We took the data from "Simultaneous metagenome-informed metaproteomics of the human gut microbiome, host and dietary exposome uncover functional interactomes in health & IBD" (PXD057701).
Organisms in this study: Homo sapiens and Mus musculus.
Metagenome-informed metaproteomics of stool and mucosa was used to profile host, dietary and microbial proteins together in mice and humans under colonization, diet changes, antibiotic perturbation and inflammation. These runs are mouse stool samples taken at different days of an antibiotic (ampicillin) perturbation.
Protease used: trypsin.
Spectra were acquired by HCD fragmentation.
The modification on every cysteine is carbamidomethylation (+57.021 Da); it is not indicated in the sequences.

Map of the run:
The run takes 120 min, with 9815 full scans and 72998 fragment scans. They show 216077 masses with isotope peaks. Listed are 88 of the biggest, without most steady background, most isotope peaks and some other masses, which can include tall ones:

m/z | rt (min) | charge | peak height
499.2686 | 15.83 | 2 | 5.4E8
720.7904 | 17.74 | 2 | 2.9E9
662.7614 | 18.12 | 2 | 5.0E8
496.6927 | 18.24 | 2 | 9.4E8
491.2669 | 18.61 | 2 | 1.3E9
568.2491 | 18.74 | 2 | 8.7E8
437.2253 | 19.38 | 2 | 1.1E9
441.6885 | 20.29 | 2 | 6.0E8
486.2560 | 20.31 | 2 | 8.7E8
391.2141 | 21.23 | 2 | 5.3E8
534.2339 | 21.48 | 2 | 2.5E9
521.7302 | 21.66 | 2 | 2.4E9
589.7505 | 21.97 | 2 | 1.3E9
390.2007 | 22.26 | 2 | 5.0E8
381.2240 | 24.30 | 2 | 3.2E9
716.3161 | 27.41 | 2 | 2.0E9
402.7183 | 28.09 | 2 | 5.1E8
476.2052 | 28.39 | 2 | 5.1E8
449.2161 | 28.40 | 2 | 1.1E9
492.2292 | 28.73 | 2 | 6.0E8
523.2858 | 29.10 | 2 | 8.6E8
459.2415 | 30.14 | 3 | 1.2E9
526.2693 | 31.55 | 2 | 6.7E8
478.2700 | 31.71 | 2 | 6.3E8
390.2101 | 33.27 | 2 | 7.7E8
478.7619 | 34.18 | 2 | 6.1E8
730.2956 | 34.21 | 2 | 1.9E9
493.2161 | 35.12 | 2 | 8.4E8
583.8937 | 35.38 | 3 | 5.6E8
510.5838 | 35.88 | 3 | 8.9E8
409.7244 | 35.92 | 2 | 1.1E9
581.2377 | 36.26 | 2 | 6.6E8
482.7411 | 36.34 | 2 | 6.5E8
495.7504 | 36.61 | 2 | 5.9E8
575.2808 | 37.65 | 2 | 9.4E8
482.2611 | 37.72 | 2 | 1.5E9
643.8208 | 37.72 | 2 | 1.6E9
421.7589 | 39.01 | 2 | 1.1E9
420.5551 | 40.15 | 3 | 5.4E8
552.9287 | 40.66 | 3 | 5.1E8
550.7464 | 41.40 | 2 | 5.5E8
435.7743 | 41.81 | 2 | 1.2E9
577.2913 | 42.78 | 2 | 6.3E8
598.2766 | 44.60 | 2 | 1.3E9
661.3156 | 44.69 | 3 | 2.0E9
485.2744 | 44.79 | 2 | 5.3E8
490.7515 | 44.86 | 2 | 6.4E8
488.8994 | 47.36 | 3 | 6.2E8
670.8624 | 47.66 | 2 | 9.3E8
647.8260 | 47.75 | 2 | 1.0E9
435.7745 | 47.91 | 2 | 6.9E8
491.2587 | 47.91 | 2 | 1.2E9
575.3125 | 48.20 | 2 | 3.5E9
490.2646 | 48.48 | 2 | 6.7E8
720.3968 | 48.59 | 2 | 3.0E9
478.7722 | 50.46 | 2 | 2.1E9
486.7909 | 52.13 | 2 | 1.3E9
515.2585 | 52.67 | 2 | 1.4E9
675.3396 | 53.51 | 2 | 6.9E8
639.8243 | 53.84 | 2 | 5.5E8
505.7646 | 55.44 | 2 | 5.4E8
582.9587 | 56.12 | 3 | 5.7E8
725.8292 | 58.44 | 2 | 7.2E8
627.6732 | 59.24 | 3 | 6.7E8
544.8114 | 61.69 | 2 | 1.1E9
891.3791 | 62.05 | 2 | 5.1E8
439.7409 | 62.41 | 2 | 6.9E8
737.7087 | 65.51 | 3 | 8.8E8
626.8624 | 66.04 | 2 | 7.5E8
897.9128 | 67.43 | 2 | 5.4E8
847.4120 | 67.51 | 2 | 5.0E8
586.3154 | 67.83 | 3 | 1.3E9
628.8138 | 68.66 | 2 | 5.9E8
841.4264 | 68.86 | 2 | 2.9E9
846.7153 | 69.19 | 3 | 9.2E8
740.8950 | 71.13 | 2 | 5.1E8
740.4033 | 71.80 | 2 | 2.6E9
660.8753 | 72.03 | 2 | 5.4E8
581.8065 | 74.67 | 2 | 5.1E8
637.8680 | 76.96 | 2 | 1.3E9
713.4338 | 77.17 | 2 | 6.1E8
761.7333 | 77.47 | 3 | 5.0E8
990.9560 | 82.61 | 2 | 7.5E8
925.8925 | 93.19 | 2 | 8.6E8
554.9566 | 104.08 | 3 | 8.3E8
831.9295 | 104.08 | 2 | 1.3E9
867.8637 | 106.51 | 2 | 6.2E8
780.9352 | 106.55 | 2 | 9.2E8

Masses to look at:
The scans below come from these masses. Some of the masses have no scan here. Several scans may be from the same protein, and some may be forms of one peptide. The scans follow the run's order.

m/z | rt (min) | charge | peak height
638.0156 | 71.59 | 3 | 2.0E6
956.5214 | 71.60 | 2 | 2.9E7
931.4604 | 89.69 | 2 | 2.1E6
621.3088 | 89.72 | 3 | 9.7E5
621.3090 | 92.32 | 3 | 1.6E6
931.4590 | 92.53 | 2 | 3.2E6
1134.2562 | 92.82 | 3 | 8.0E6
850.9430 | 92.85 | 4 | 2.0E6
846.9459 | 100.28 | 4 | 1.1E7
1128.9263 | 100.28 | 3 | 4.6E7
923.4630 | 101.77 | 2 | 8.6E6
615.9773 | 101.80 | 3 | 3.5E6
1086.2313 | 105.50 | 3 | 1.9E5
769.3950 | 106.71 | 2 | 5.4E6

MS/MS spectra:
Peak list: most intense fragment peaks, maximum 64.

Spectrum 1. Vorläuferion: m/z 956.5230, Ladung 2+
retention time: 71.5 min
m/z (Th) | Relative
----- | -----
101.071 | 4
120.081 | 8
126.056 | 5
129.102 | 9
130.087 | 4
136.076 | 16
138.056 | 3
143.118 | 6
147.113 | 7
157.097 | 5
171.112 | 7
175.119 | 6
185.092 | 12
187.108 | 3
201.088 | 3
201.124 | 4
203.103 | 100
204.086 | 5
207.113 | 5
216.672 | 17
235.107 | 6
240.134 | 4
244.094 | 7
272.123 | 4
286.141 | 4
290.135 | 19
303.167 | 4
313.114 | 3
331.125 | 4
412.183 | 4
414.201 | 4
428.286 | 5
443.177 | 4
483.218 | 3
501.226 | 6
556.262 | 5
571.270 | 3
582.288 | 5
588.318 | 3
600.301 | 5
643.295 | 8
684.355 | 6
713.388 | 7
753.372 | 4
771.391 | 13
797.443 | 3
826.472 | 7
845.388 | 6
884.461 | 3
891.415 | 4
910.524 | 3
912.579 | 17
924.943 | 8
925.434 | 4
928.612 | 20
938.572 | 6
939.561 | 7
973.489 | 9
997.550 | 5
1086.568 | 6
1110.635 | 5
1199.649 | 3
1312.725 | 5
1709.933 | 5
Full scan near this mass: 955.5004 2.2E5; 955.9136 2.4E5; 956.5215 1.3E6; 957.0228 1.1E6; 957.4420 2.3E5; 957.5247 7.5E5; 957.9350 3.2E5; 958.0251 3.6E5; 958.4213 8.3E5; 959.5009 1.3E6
First choice: AVDQSVLLLKPESELSPS, 99%
Protein: Murinoglobulin-1 (Mug1, P28665, Mus musculus)
Peak annotations:
203.103: y2
290.135: y3
845.388: y8
973.489: y9
1086.568: y10
1199.649: y11
1312.725: y12
171.112: b2
286.141: b3
414.201: b4
501.226: b5
600.301: b6
713.388: b7
826.472: b8
939.561: b9
1709.933: b16
185.092: y2-H2O
272.123: y3-H2O
483.218: b5-H2O
582.288: b6-H2O
143.118: a2
187.108: int SV
201.124: int LS
244.094: int DQ
313.114: int DQS-H2O
331.125: int DQS
443.177: int PESE
556.262: int PESEL
643.295: int PESELS
101.071: imm Q

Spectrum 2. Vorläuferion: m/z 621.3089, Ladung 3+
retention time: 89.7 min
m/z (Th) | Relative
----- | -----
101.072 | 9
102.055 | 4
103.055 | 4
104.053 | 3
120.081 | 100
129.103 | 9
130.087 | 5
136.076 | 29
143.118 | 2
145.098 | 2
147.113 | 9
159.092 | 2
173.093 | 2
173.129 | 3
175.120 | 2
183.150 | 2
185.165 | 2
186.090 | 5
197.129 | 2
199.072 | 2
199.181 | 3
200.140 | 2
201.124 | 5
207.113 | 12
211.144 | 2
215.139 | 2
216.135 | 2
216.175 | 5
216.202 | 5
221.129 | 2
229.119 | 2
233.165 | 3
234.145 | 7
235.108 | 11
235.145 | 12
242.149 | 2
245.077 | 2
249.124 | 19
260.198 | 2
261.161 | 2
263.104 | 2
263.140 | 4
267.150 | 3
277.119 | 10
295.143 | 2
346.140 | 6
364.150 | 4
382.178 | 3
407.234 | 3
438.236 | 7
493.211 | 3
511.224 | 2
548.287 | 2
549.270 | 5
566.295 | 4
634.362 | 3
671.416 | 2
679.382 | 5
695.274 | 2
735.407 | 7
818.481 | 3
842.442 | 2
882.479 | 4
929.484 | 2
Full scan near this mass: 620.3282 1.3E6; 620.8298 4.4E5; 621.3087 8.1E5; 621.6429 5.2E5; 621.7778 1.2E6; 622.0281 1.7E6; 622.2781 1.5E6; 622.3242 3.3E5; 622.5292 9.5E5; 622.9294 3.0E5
First choice: YVEDMGLTAFTNLM(ox)IK, 99%
Protein: Murinoglobulin-1 (Mug1, P28665, Mus musculus)
Peak annotations:
147.113: y1
260.198: y2
407.234: y3
634.362: y5
735.407: y6
882.479: y7
263.140: b2
695.274: b6
129.103: y1-H2O
130.087: y1-NH3
818.481: y7-CH4SO
235.145: a2
145.098: int TA-CO
173.093: int TA
197.129: int LT-H2O
201.124: int VE-CO
215.139: int LT
221.129: int FT-CO
229.119: int VE
245.077: int ED
249.124: int FT
102.055: imm E
104.053: imm M
120.081: imm F
136.076: imm Y

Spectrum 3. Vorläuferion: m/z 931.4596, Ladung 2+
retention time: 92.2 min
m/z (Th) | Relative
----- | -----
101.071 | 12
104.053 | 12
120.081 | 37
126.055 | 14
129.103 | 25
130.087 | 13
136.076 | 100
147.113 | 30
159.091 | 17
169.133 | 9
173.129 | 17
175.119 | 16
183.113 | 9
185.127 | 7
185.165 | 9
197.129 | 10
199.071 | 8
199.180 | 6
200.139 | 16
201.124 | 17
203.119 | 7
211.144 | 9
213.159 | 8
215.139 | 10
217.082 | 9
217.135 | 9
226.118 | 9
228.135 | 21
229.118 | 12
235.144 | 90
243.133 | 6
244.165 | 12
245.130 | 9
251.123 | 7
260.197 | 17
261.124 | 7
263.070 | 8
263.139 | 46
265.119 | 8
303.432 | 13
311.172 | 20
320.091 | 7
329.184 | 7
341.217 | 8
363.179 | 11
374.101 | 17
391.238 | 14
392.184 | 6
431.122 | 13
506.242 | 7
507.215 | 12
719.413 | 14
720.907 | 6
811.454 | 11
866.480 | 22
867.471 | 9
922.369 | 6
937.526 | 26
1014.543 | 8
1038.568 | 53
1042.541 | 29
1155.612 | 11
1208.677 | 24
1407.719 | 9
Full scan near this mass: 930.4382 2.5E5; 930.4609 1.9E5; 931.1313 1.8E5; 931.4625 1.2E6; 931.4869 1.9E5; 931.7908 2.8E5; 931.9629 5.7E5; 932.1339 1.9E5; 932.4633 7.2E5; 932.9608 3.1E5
Same neutral mass as scan 2, at another charge, but 3 min later. A modification may sit on another residue here, which would move the fragments between the two sites. The peaks in common include that scan's b2, y1 and y2.
First choice: YVEDM(ox)GLTAFTNLMIK, 99%
Protein: Murinoglobulin-1 (Mug1, P28665, Mus musculus)
Peak annotations:
147.113: y1
260.197: y2
391.238: y3
719.413: y6
866.480: y7
937.526: y8
1038.568: y9
1208.677: y11
263.139: b2
392.184: b3
507.215: b4
129.103: y1-H2O
130.087: y1-NH3
245.130: b2-H2O
235.144: a2
197.129: int LT-H2O
200.139: int NL-CO
201.124: int VE-CO
215.139: int LT
228.135: int NL
229.118: int VE
263.070: int DM(ox)
311.172: int TNL-H2O
320.091: int DM(ox)G
329.184: int TNL
104.053: imm M
120.081: imm F
136.076: imm Y

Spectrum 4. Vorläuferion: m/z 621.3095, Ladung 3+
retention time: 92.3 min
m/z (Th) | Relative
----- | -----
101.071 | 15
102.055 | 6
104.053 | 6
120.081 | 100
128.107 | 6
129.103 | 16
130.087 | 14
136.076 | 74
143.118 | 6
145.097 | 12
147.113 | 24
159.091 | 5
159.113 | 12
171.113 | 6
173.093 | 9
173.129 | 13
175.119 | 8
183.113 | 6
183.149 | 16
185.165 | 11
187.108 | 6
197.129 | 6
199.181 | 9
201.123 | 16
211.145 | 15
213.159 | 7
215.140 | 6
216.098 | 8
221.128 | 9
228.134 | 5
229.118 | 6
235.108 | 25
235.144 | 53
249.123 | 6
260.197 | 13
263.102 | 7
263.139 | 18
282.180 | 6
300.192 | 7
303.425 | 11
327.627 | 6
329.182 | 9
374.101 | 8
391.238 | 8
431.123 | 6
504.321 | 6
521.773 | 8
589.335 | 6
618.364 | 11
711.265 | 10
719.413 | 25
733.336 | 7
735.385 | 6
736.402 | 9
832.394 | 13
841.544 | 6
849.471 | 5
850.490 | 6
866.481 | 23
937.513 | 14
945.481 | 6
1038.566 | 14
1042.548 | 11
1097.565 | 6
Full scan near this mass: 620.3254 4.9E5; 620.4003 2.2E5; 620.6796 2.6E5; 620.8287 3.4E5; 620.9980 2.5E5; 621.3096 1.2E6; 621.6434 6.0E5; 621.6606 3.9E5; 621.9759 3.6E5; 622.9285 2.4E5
The same precursor as scan 2, but 3 min later. A modification may sit on another residue here, which would move the fragments between the two sites. Shared peaks include that scan's b2, y1 and y2.
First choice: YVEDM(ox)GLTAFTNLMIK, 99%
Protein: Murinoglobulin-1 (Mug1, P28665, Mus musculus)
Peak annotations:
147.113: y1
260.197: y2
391.238: y3
504.321: y4
618.364: y5
719.413: y6
866.481: y7
937.513: y8
1038.566: y9
263.139: b2
711.265: b6
129.103: y1-H2O
130.087: y1-NH3
235.144: a2
143.118: int GL-CO
145.097: int TA-CO
171.113: int GL
173.093: int TA
197.129: int LT-H2O
201.123: int VE-CO
215.140: int LT
216.098: int TN
221.128: int FT-CO
228.134: int NL
229.118: int VE
249.123: int FT
329.182: int TNL
102.055: imm E
104.053: imm M
120.081: imm F
136.076: imm Y

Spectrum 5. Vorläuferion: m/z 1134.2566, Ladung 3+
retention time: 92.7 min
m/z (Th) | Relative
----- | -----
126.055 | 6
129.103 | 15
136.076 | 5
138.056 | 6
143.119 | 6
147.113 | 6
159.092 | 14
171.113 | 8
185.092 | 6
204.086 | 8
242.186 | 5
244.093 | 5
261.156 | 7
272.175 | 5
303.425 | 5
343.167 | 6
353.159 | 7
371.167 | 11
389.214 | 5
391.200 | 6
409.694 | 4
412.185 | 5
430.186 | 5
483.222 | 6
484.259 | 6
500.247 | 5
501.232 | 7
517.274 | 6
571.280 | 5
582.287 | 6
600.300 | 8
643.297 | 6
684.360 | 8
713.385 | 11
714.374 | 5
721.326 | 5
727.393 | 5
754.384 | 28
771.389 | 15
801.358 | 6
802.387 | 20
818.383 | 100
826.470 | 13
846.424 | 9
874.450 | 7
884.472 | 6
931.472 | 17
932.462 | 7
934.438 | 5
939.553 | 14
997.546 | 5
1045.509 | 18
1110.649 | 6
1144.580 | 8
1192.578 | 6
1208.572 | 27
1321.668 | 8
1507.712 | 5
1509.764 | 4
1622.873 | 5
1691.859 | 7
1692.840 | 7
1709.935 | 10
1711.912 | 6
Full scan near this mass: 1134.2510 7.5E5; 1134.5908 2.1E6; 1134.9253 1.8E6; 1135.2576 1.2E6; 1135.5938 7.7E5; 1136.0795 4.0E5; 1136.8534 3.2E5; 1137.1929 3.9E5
Against scan 1, this peptide measures about 1488.72 Da heavier. Shared peaks include that scan's b2, b5, b6, b7, b8, b9 and b16.
First choice: AVDQSVLLLKPESELSPSWIYNLPGM(ox)QQNK, 99%
Protein: Murinoglobulin-1 (Mug1, P28665, Mus musculus)
Peak annotations:
147.113: y1
261.156: y2
389.214: y3
517.274: y4
721.326: y6
818.383: y7
409.694: y7 2+
931.472: y8
1045.509: y9
1208.572: y10
1321.668: y11
846.424: y14 2+
171.113: b2
501.232: b5
600.300: b6
713.385: b7
826.470: b8
939.553: b9
1709.935: b16
129.103: y1-H2O
500.247: y4-NH3
754.384: y7-CH4SO
801.358: y7-NH3
1144.580: y10-CH4SO
483.222: b5-H2O
582.287: b6-H2O
143.119: a2
185.092: int SP
242.186: int LK
244.093: int DQ
371.167: int QQN
391.200: int IYN
484.259: int PSWI
643.297: int PESELS
136.076: imm Y
159.092: imm W

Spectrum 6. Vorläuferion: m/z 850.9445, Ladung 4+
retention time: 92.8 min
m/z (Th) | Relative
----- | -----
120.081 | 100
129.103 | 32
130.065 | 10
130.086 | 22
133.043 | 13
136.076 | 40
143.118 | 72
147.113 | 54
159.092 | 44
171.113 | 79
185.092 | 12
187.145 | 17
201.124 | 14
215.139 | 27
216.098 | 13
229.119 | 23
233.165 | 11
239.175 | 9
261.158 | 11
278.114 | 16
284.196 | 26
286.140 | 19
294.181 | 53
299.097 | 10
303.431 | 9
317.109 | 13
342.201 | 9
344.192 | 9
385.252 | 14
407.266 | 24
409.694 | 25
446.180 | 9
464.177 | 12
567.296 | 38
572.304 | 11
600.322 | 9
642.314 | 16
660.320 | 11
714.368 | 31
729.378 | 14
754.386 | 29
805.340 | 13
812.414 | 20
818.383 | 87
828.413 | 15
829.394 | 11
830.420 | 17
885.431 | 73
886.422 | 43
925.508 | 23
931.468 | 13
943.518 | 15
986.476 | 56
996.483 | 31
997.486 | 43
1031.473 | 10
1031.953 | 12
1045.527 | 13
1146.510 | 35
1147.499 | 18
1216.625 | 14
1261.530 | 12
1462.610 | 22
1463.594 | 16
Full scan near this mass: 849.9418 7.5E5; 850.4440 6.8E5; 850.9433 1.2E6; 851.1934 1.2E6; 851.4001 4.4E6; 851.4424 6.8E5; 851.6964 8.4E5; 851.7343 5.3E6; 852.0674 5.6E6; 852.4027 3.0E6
Same neutral mass as scan 5, at another charge and at about the same time. Recurring here: scan 5's b2, y1, y2, y7, y7 2+ and y8.
First choice: AVDQSVLLLKPESELSPSWIYNLPGM(ox)QQNK, 90%
Protein: Murinoglobulin-1 (Mug1, P28665, Mus musculus)
Peak annotations:
147.113: y1
261.158: y2
818.383: y7
409.694: y7 2+
931.468: y8
171.113: b2
286.140: b3
129.103: y1-H2O
130.086: y1-NH3
754.386: y7-CH4SO
143.118: a2
136.076: imm Y
159.092: imm W
Likely also present: AVLTSQETLFGGSDCTGNFCLFK/3 at m/z 851.40, with b3 284.196, y2 294.181, y3 407.266, y4 567.296, y5 714.368, b7 729.378, y6 828.413, y7 885.431, y8 986.476, y9 1146.510, y10 1261.530, y13 1462.610

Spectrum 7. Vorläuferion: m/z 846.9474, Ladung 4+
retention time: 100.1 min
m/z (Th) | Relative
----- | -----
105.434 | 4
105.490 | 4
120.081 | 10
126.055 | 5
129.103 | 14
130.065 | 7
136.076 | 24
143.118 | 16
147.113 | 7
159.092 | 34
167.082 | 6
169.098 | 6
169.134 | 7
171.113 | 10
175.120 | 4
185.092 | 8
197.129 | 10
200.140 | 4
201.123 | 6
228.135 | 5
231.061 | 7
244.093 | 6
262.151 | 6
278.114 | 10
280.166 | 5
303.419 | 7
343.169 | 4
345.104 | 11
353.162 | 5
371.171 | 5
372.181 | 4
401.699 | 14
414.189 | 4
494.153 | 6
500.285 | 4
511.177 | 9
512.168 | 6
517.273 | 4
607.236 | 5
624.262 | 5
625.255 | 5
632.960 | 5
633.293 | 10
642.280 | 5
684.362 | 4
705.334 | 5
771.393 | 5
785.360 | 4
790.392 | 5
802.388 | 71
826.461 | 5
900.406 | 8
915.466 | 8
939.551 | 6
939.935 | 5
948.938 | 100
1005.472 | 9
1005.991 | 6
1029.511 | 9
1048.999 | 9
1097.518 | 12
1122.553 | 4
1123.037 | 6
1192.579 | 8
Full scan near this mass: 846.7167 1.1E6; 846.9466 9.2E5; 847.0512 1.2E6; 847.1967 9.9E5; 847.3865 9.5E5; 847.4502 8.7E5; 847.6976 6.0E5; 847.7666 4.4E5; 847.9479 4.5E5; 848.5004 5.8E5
Compared with scan 5, the neutral mass is about 15.99 Da lighter. Recurring here: that scan's b2, b8, b9, y1 and y4. Moved by the same mass, divided by the ion's charge: that scan's y6 to 705.334, y7 to 802.388, y7 2+ to 401.699, y8 to 915.466, y9 to 1029.511.
First choice: AVDQSVLLLKPESELSPSWIYNLPGMQQNK, 90%
Protein: Murinoglobulin-1 (Mug1, P28665, Mus musculus)
Peak annotations:
147.113: y1
517.273: y4
705.334: y6
802.388: y7
401.699: y7 2+
915.466: y8
1029.511: y9
1192.579: y10
171.113: b2
826.461: b8
939.551: b9
129.103: y1-H2O
785.360: y7-NH3
143.118: a2
353.162: int PSW-H2O
371.171: int PSW
136.076: imm Y
159.092: imm W

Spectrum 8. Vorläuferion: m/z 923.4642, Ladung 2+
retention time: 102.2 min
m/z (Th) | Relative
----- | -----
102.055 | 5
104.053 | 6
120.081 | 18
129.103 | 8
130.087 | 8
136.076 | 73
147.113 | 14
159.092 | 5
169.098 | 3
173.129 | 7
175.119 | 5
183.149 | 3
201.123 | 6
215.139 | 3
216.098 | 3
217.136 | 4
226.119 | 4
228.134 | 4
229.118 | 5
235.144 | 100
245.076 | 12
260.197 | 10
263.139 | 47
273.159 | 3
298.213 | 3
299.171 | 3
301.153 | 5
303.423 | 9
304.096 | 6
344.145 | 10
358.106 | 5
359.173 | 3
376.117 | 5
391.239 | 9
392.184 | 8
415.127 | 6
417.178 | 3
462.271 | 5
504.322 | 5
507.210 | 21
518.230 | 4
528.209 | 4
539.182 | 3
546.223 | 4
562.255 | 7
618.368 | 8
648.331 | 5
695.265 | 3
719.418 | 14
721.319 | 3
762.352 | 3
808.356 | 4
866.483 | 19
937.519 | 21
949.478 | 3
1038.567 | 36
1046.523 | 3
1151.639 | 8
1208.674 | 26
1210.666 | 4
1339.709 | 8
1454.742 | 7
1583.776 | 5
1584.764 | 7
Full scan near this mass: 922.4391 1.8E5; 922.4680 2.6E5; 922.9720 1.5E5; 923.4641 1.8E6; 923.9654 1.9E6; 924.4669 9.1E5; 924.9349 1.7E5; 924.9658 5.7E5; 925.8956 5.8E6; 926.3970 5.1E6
Against scan 3, this peptide measures about 15.99 Da lighter. Shared peaks include that scan's y1, y2, y3, y6, y7, y8, y9 and y11.
First choice: YVEDMGLTAFTNLMIK, 99%
Protein: Murinoglobulin-1 (Mug1, P28665, Mus musculus)
Peak annotations:
147.113: y1
260.197: y2
391.239: y3
504.322: y4
618.368: y5
719.418: y6
866.483: y7
937.519: y8
1038.567: y9
1208.674: y11
1339.709: y12
1454.742: y13
1583.776: y14
263.139: b2
392.184: b3
507.210: b4
695.265: b6
808.356: b7
129.103: y1-H2O
130.087: y1-NH3
235.144: a2
201.123: int VE-CO
215.139: int LT
216.098: int TN
228.134: int NL
229.118: int VE
245.076: int ED
304.096: int DMG
344.145: int VED
358.106: int EDM-H2O
359.173: int NLM
376.117: int EDM
417.178: int DMGL
102.055: imm E
104.053: imm M
120.081: imm F
136.076: imm Y

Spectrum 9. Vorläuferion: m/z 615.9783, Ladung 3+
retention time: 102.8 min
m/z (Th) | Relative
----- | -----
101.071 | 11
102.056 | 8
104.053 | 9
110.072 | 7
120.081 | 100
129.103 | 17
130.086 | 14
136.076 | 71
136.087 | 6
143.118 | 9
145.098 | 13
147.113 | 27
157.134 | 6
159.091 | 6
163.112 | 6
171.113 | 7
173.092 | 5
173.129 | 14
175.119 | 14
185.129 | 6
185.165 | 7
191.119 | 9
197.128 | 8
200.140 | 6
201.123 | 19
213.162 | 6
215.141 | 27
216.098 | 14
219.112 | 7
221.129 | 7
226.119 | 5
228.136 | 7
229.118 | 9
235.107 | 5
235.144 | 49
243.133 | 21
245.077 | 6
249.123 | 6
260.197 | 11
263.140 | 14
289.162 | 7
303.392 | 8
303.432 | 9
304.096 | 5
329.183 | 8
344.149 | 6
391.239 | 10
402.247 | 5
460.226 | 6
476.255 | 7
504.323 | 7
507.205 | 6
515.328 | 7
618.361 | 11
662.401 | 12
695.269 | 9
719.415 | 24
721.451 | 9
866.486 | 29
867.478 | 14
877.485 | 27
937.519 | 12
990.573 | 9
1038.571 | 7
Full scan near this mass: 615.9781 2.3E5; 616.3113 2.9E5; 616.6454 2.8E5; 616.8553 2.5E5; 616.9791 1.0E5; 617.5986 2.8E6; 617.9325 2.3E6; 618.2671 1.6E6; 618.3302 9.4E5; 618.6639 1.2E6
Same neutral mass as scan 8, at another charge. Shared peaks include that scan's y2, y3, y4, y5, y6, y7, y8 and y9.
First choice: YVEDMGLTAFTNLMIK, 99%
Protein: Murinoglobulin-1 (Mug1, P28665, Mus musculus)
Peak annotations:
147.113: y1
260.197: y2
391.239: y3
504.323: y4
618.361: y5
719.415: y6
866.486: y7
937.519: y8
1038.571: y9
263.140: b2
507.205: b4
695.269: b6
129.103: y1-H2O
130.086: y1-NH3
235.144: a2
143.118: int GL-CO
145.098: int TA-CO
171.113: int GL
173.092: int TA
191.119: int AF-CO
197.128: int LT-H2O
200.140: int NL-CO
201.123: int VE-CO
215.141: int LT
216.098: int TN
219.112: int AF
221.129: int FT-CO
228.136: int NL
229.118: int VE
245.077: int ED
249.123: int FT
304.096: int DMG
329.183: int TNL
344.149: int VED
460.226: int TNLM
476.255: int FTNL
102.056: imm E
104.053: imm M
120.081: imm F
136.076: imm Y

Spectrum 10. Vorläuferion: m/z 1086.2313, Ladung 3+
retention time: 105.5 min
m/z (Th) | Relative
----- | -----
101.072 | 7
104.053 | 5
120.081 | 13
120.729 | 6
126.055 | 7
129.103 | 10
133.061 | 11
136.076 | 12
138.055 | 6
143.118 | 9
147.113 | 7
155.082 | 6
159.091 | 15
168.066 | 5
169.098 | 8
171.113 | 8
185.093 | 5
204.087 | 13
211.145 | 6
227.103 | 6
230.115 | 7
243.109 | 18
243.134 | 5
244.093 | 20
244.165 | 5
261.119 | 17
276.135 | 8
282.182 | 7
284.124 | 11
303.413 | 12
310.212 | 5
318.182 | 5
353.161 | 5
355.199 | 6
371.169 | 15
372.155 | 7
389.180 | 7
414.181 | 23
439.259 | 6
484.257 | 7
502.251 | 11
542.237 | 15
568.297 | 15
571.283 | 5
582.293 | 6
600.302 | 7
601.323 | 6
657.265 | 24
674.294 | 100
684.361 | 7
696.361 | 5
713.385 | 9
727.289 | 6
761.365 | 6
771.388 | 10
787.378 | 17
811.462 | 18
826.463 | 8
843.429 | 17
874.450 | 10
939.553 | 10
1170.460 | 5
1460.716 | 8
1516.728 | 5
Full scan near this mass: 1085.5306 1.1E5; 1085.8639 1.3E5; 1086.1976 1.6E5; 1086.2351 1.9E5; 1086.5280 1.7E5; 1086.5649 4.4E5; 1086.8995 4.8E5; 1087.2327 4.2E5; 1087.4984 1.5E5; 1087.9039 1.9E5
Compared with scan 7, the neutral mass is about 128.09 Da lighter. Recurring here: that scan's b2, b8 and b9. Shifted by that mass: that scan's y4 to 389.180 (y3 here), y7 to 674.294 (y6 here), y8 to 787.378 (y7 here).
First choice: AVDQSVLLLKPESELSPSWIYNLPGMQQN, 90%
Protein: Murinoglobulin-1 (Mug1, P28665, Mus musculus)
Peak annotations:
133.061: y1
261.119: y2
389.180: y3
674.294: y6
787.378: y7
171.113: b2
600.302: b6
713.385: b7
826.463: b8
939.553: b9
243.109: y2-H2O
244.093: y2-NH3
371.169: y3-H2O
372.155: y3-NH3
657.265: y6-NH3
582.293: b6-H2O
696.361: b7-NH3
143.118: a2
155.082: int PG
185.093: int SP
211.145: int LP
227.103: int PE
243.134: int EL
355.199: int KPE
414.181: int PGMQ
484.257: int PSWI
542.237: int PGMQQ
761.365: int PSWIYN
101.072: imm Q
104.053: imm M
136.076: imm Y
159.091: imm W

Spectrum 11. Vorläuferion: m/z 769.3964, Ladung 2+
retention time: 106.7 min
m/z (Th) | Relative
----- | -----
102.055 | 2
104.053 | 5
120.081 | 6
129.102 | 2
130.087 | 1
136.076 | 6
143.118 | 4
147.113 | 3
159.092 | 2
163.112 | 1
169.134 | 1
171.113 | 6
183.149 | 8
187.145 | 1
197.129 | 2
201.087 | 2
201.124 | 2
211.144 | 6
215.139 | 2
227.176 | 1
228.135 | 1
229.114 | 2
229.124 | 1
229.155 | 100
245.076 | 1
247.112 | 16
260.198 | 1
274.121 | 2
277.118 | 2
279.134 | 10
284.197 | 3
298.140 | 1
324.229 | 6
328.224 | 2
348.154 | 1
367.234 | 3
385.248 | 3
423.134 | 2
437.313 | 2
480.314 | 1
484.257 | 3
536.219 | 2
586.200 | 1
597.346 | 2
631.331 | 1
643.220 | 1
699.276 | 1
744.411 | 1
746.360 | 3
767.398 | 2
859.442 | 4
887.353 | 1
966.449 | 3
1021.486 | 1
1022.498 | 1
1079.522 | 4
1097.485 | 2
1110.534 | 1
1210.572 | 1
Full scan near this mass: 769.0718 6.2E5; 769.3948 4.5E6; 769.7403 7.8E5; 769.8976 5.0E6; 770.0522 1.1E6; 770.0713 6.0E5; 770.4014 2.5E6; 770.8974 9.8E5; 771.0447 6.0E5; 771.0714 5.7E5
First choice: LPIICFDYGMVPI, 99%
Protein: Murinoglobulin-1 (Mug1, P28665, Mus musculus)
Peak annotations:
229.155: y2
328.224: y3
211.144: b2
324.229: b3
437.313: b4
597.346: b5
744.411: b6
859.442: b7
1022.498: b8
1079.522: b9
1210.572: b10
183.149: a2
169.134: int VP-CO
197.129: int VP
227.176: int II
274.121: int IC
423.134: int CFD
484.257: int PIIC
536.219: int ICFD
586.200: int CFDY
631.331: int PIICF
746.360: int PIICFD
104.053: imm M
120.081: imm F
136.076: imm Y

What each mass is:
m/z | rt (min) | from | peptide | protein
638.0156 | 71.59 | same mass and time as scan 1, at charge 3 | AVDQSVLLLKPESELSPS | Mug1
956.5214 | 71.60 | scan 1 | AVDQSVLLLKPESELSPS | Mug1
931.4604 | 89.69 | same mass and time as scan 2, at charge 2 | YVEDMGLTAFTNLM(ox)IK | Mug1
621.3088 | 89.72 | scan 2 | YVEDMGLTAFTNLM(ox)IK | Mug1
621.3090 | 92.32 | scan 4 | YVEDM(ox)GLTAFTNLMIK | Mug1
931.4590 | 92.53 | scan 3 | YVEDM(ox)GLTAFTNLMIK | Mug1
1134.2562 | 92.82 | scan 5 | AVDQSVLLLKPESELSPSWIYNLPGM(ox)QQNK | Mug1
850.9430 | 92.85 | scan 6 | AVDQSVLLLKPESELSPSWIYNLPGM(ox)QQNK | Mug1
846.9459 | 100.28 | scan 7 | AVDQSVLLLKPESELSPSWIYNLPGMQQNK | Mug1
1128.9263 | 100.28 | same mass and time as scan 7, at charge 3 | AVDQSVLLLKPESELSPSWIYNLPGMQQNK | Mug1
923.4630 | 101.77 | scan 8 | YVEDMGLTAFTNLMIK | Mug1
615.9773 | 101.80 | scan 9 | YVEDMGLTAFTNLMIK | Mug1
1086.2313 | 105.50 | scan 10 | AVDQSVLLLKPESELSPSWIYNLPGMQQN | Mug1
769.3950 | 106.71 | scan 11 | LPIICFDYGMVPI | Mug1

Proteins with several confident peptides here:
- Scans 1, 2, 3, 4, 5, 6, 7, 8, 9, 10 and 11: 5 peptides of Murinoglobulin-1 (Mug1, P28665, Mus musculus). These scans cover residues 591-620 and 660-688 of its 1476 residues.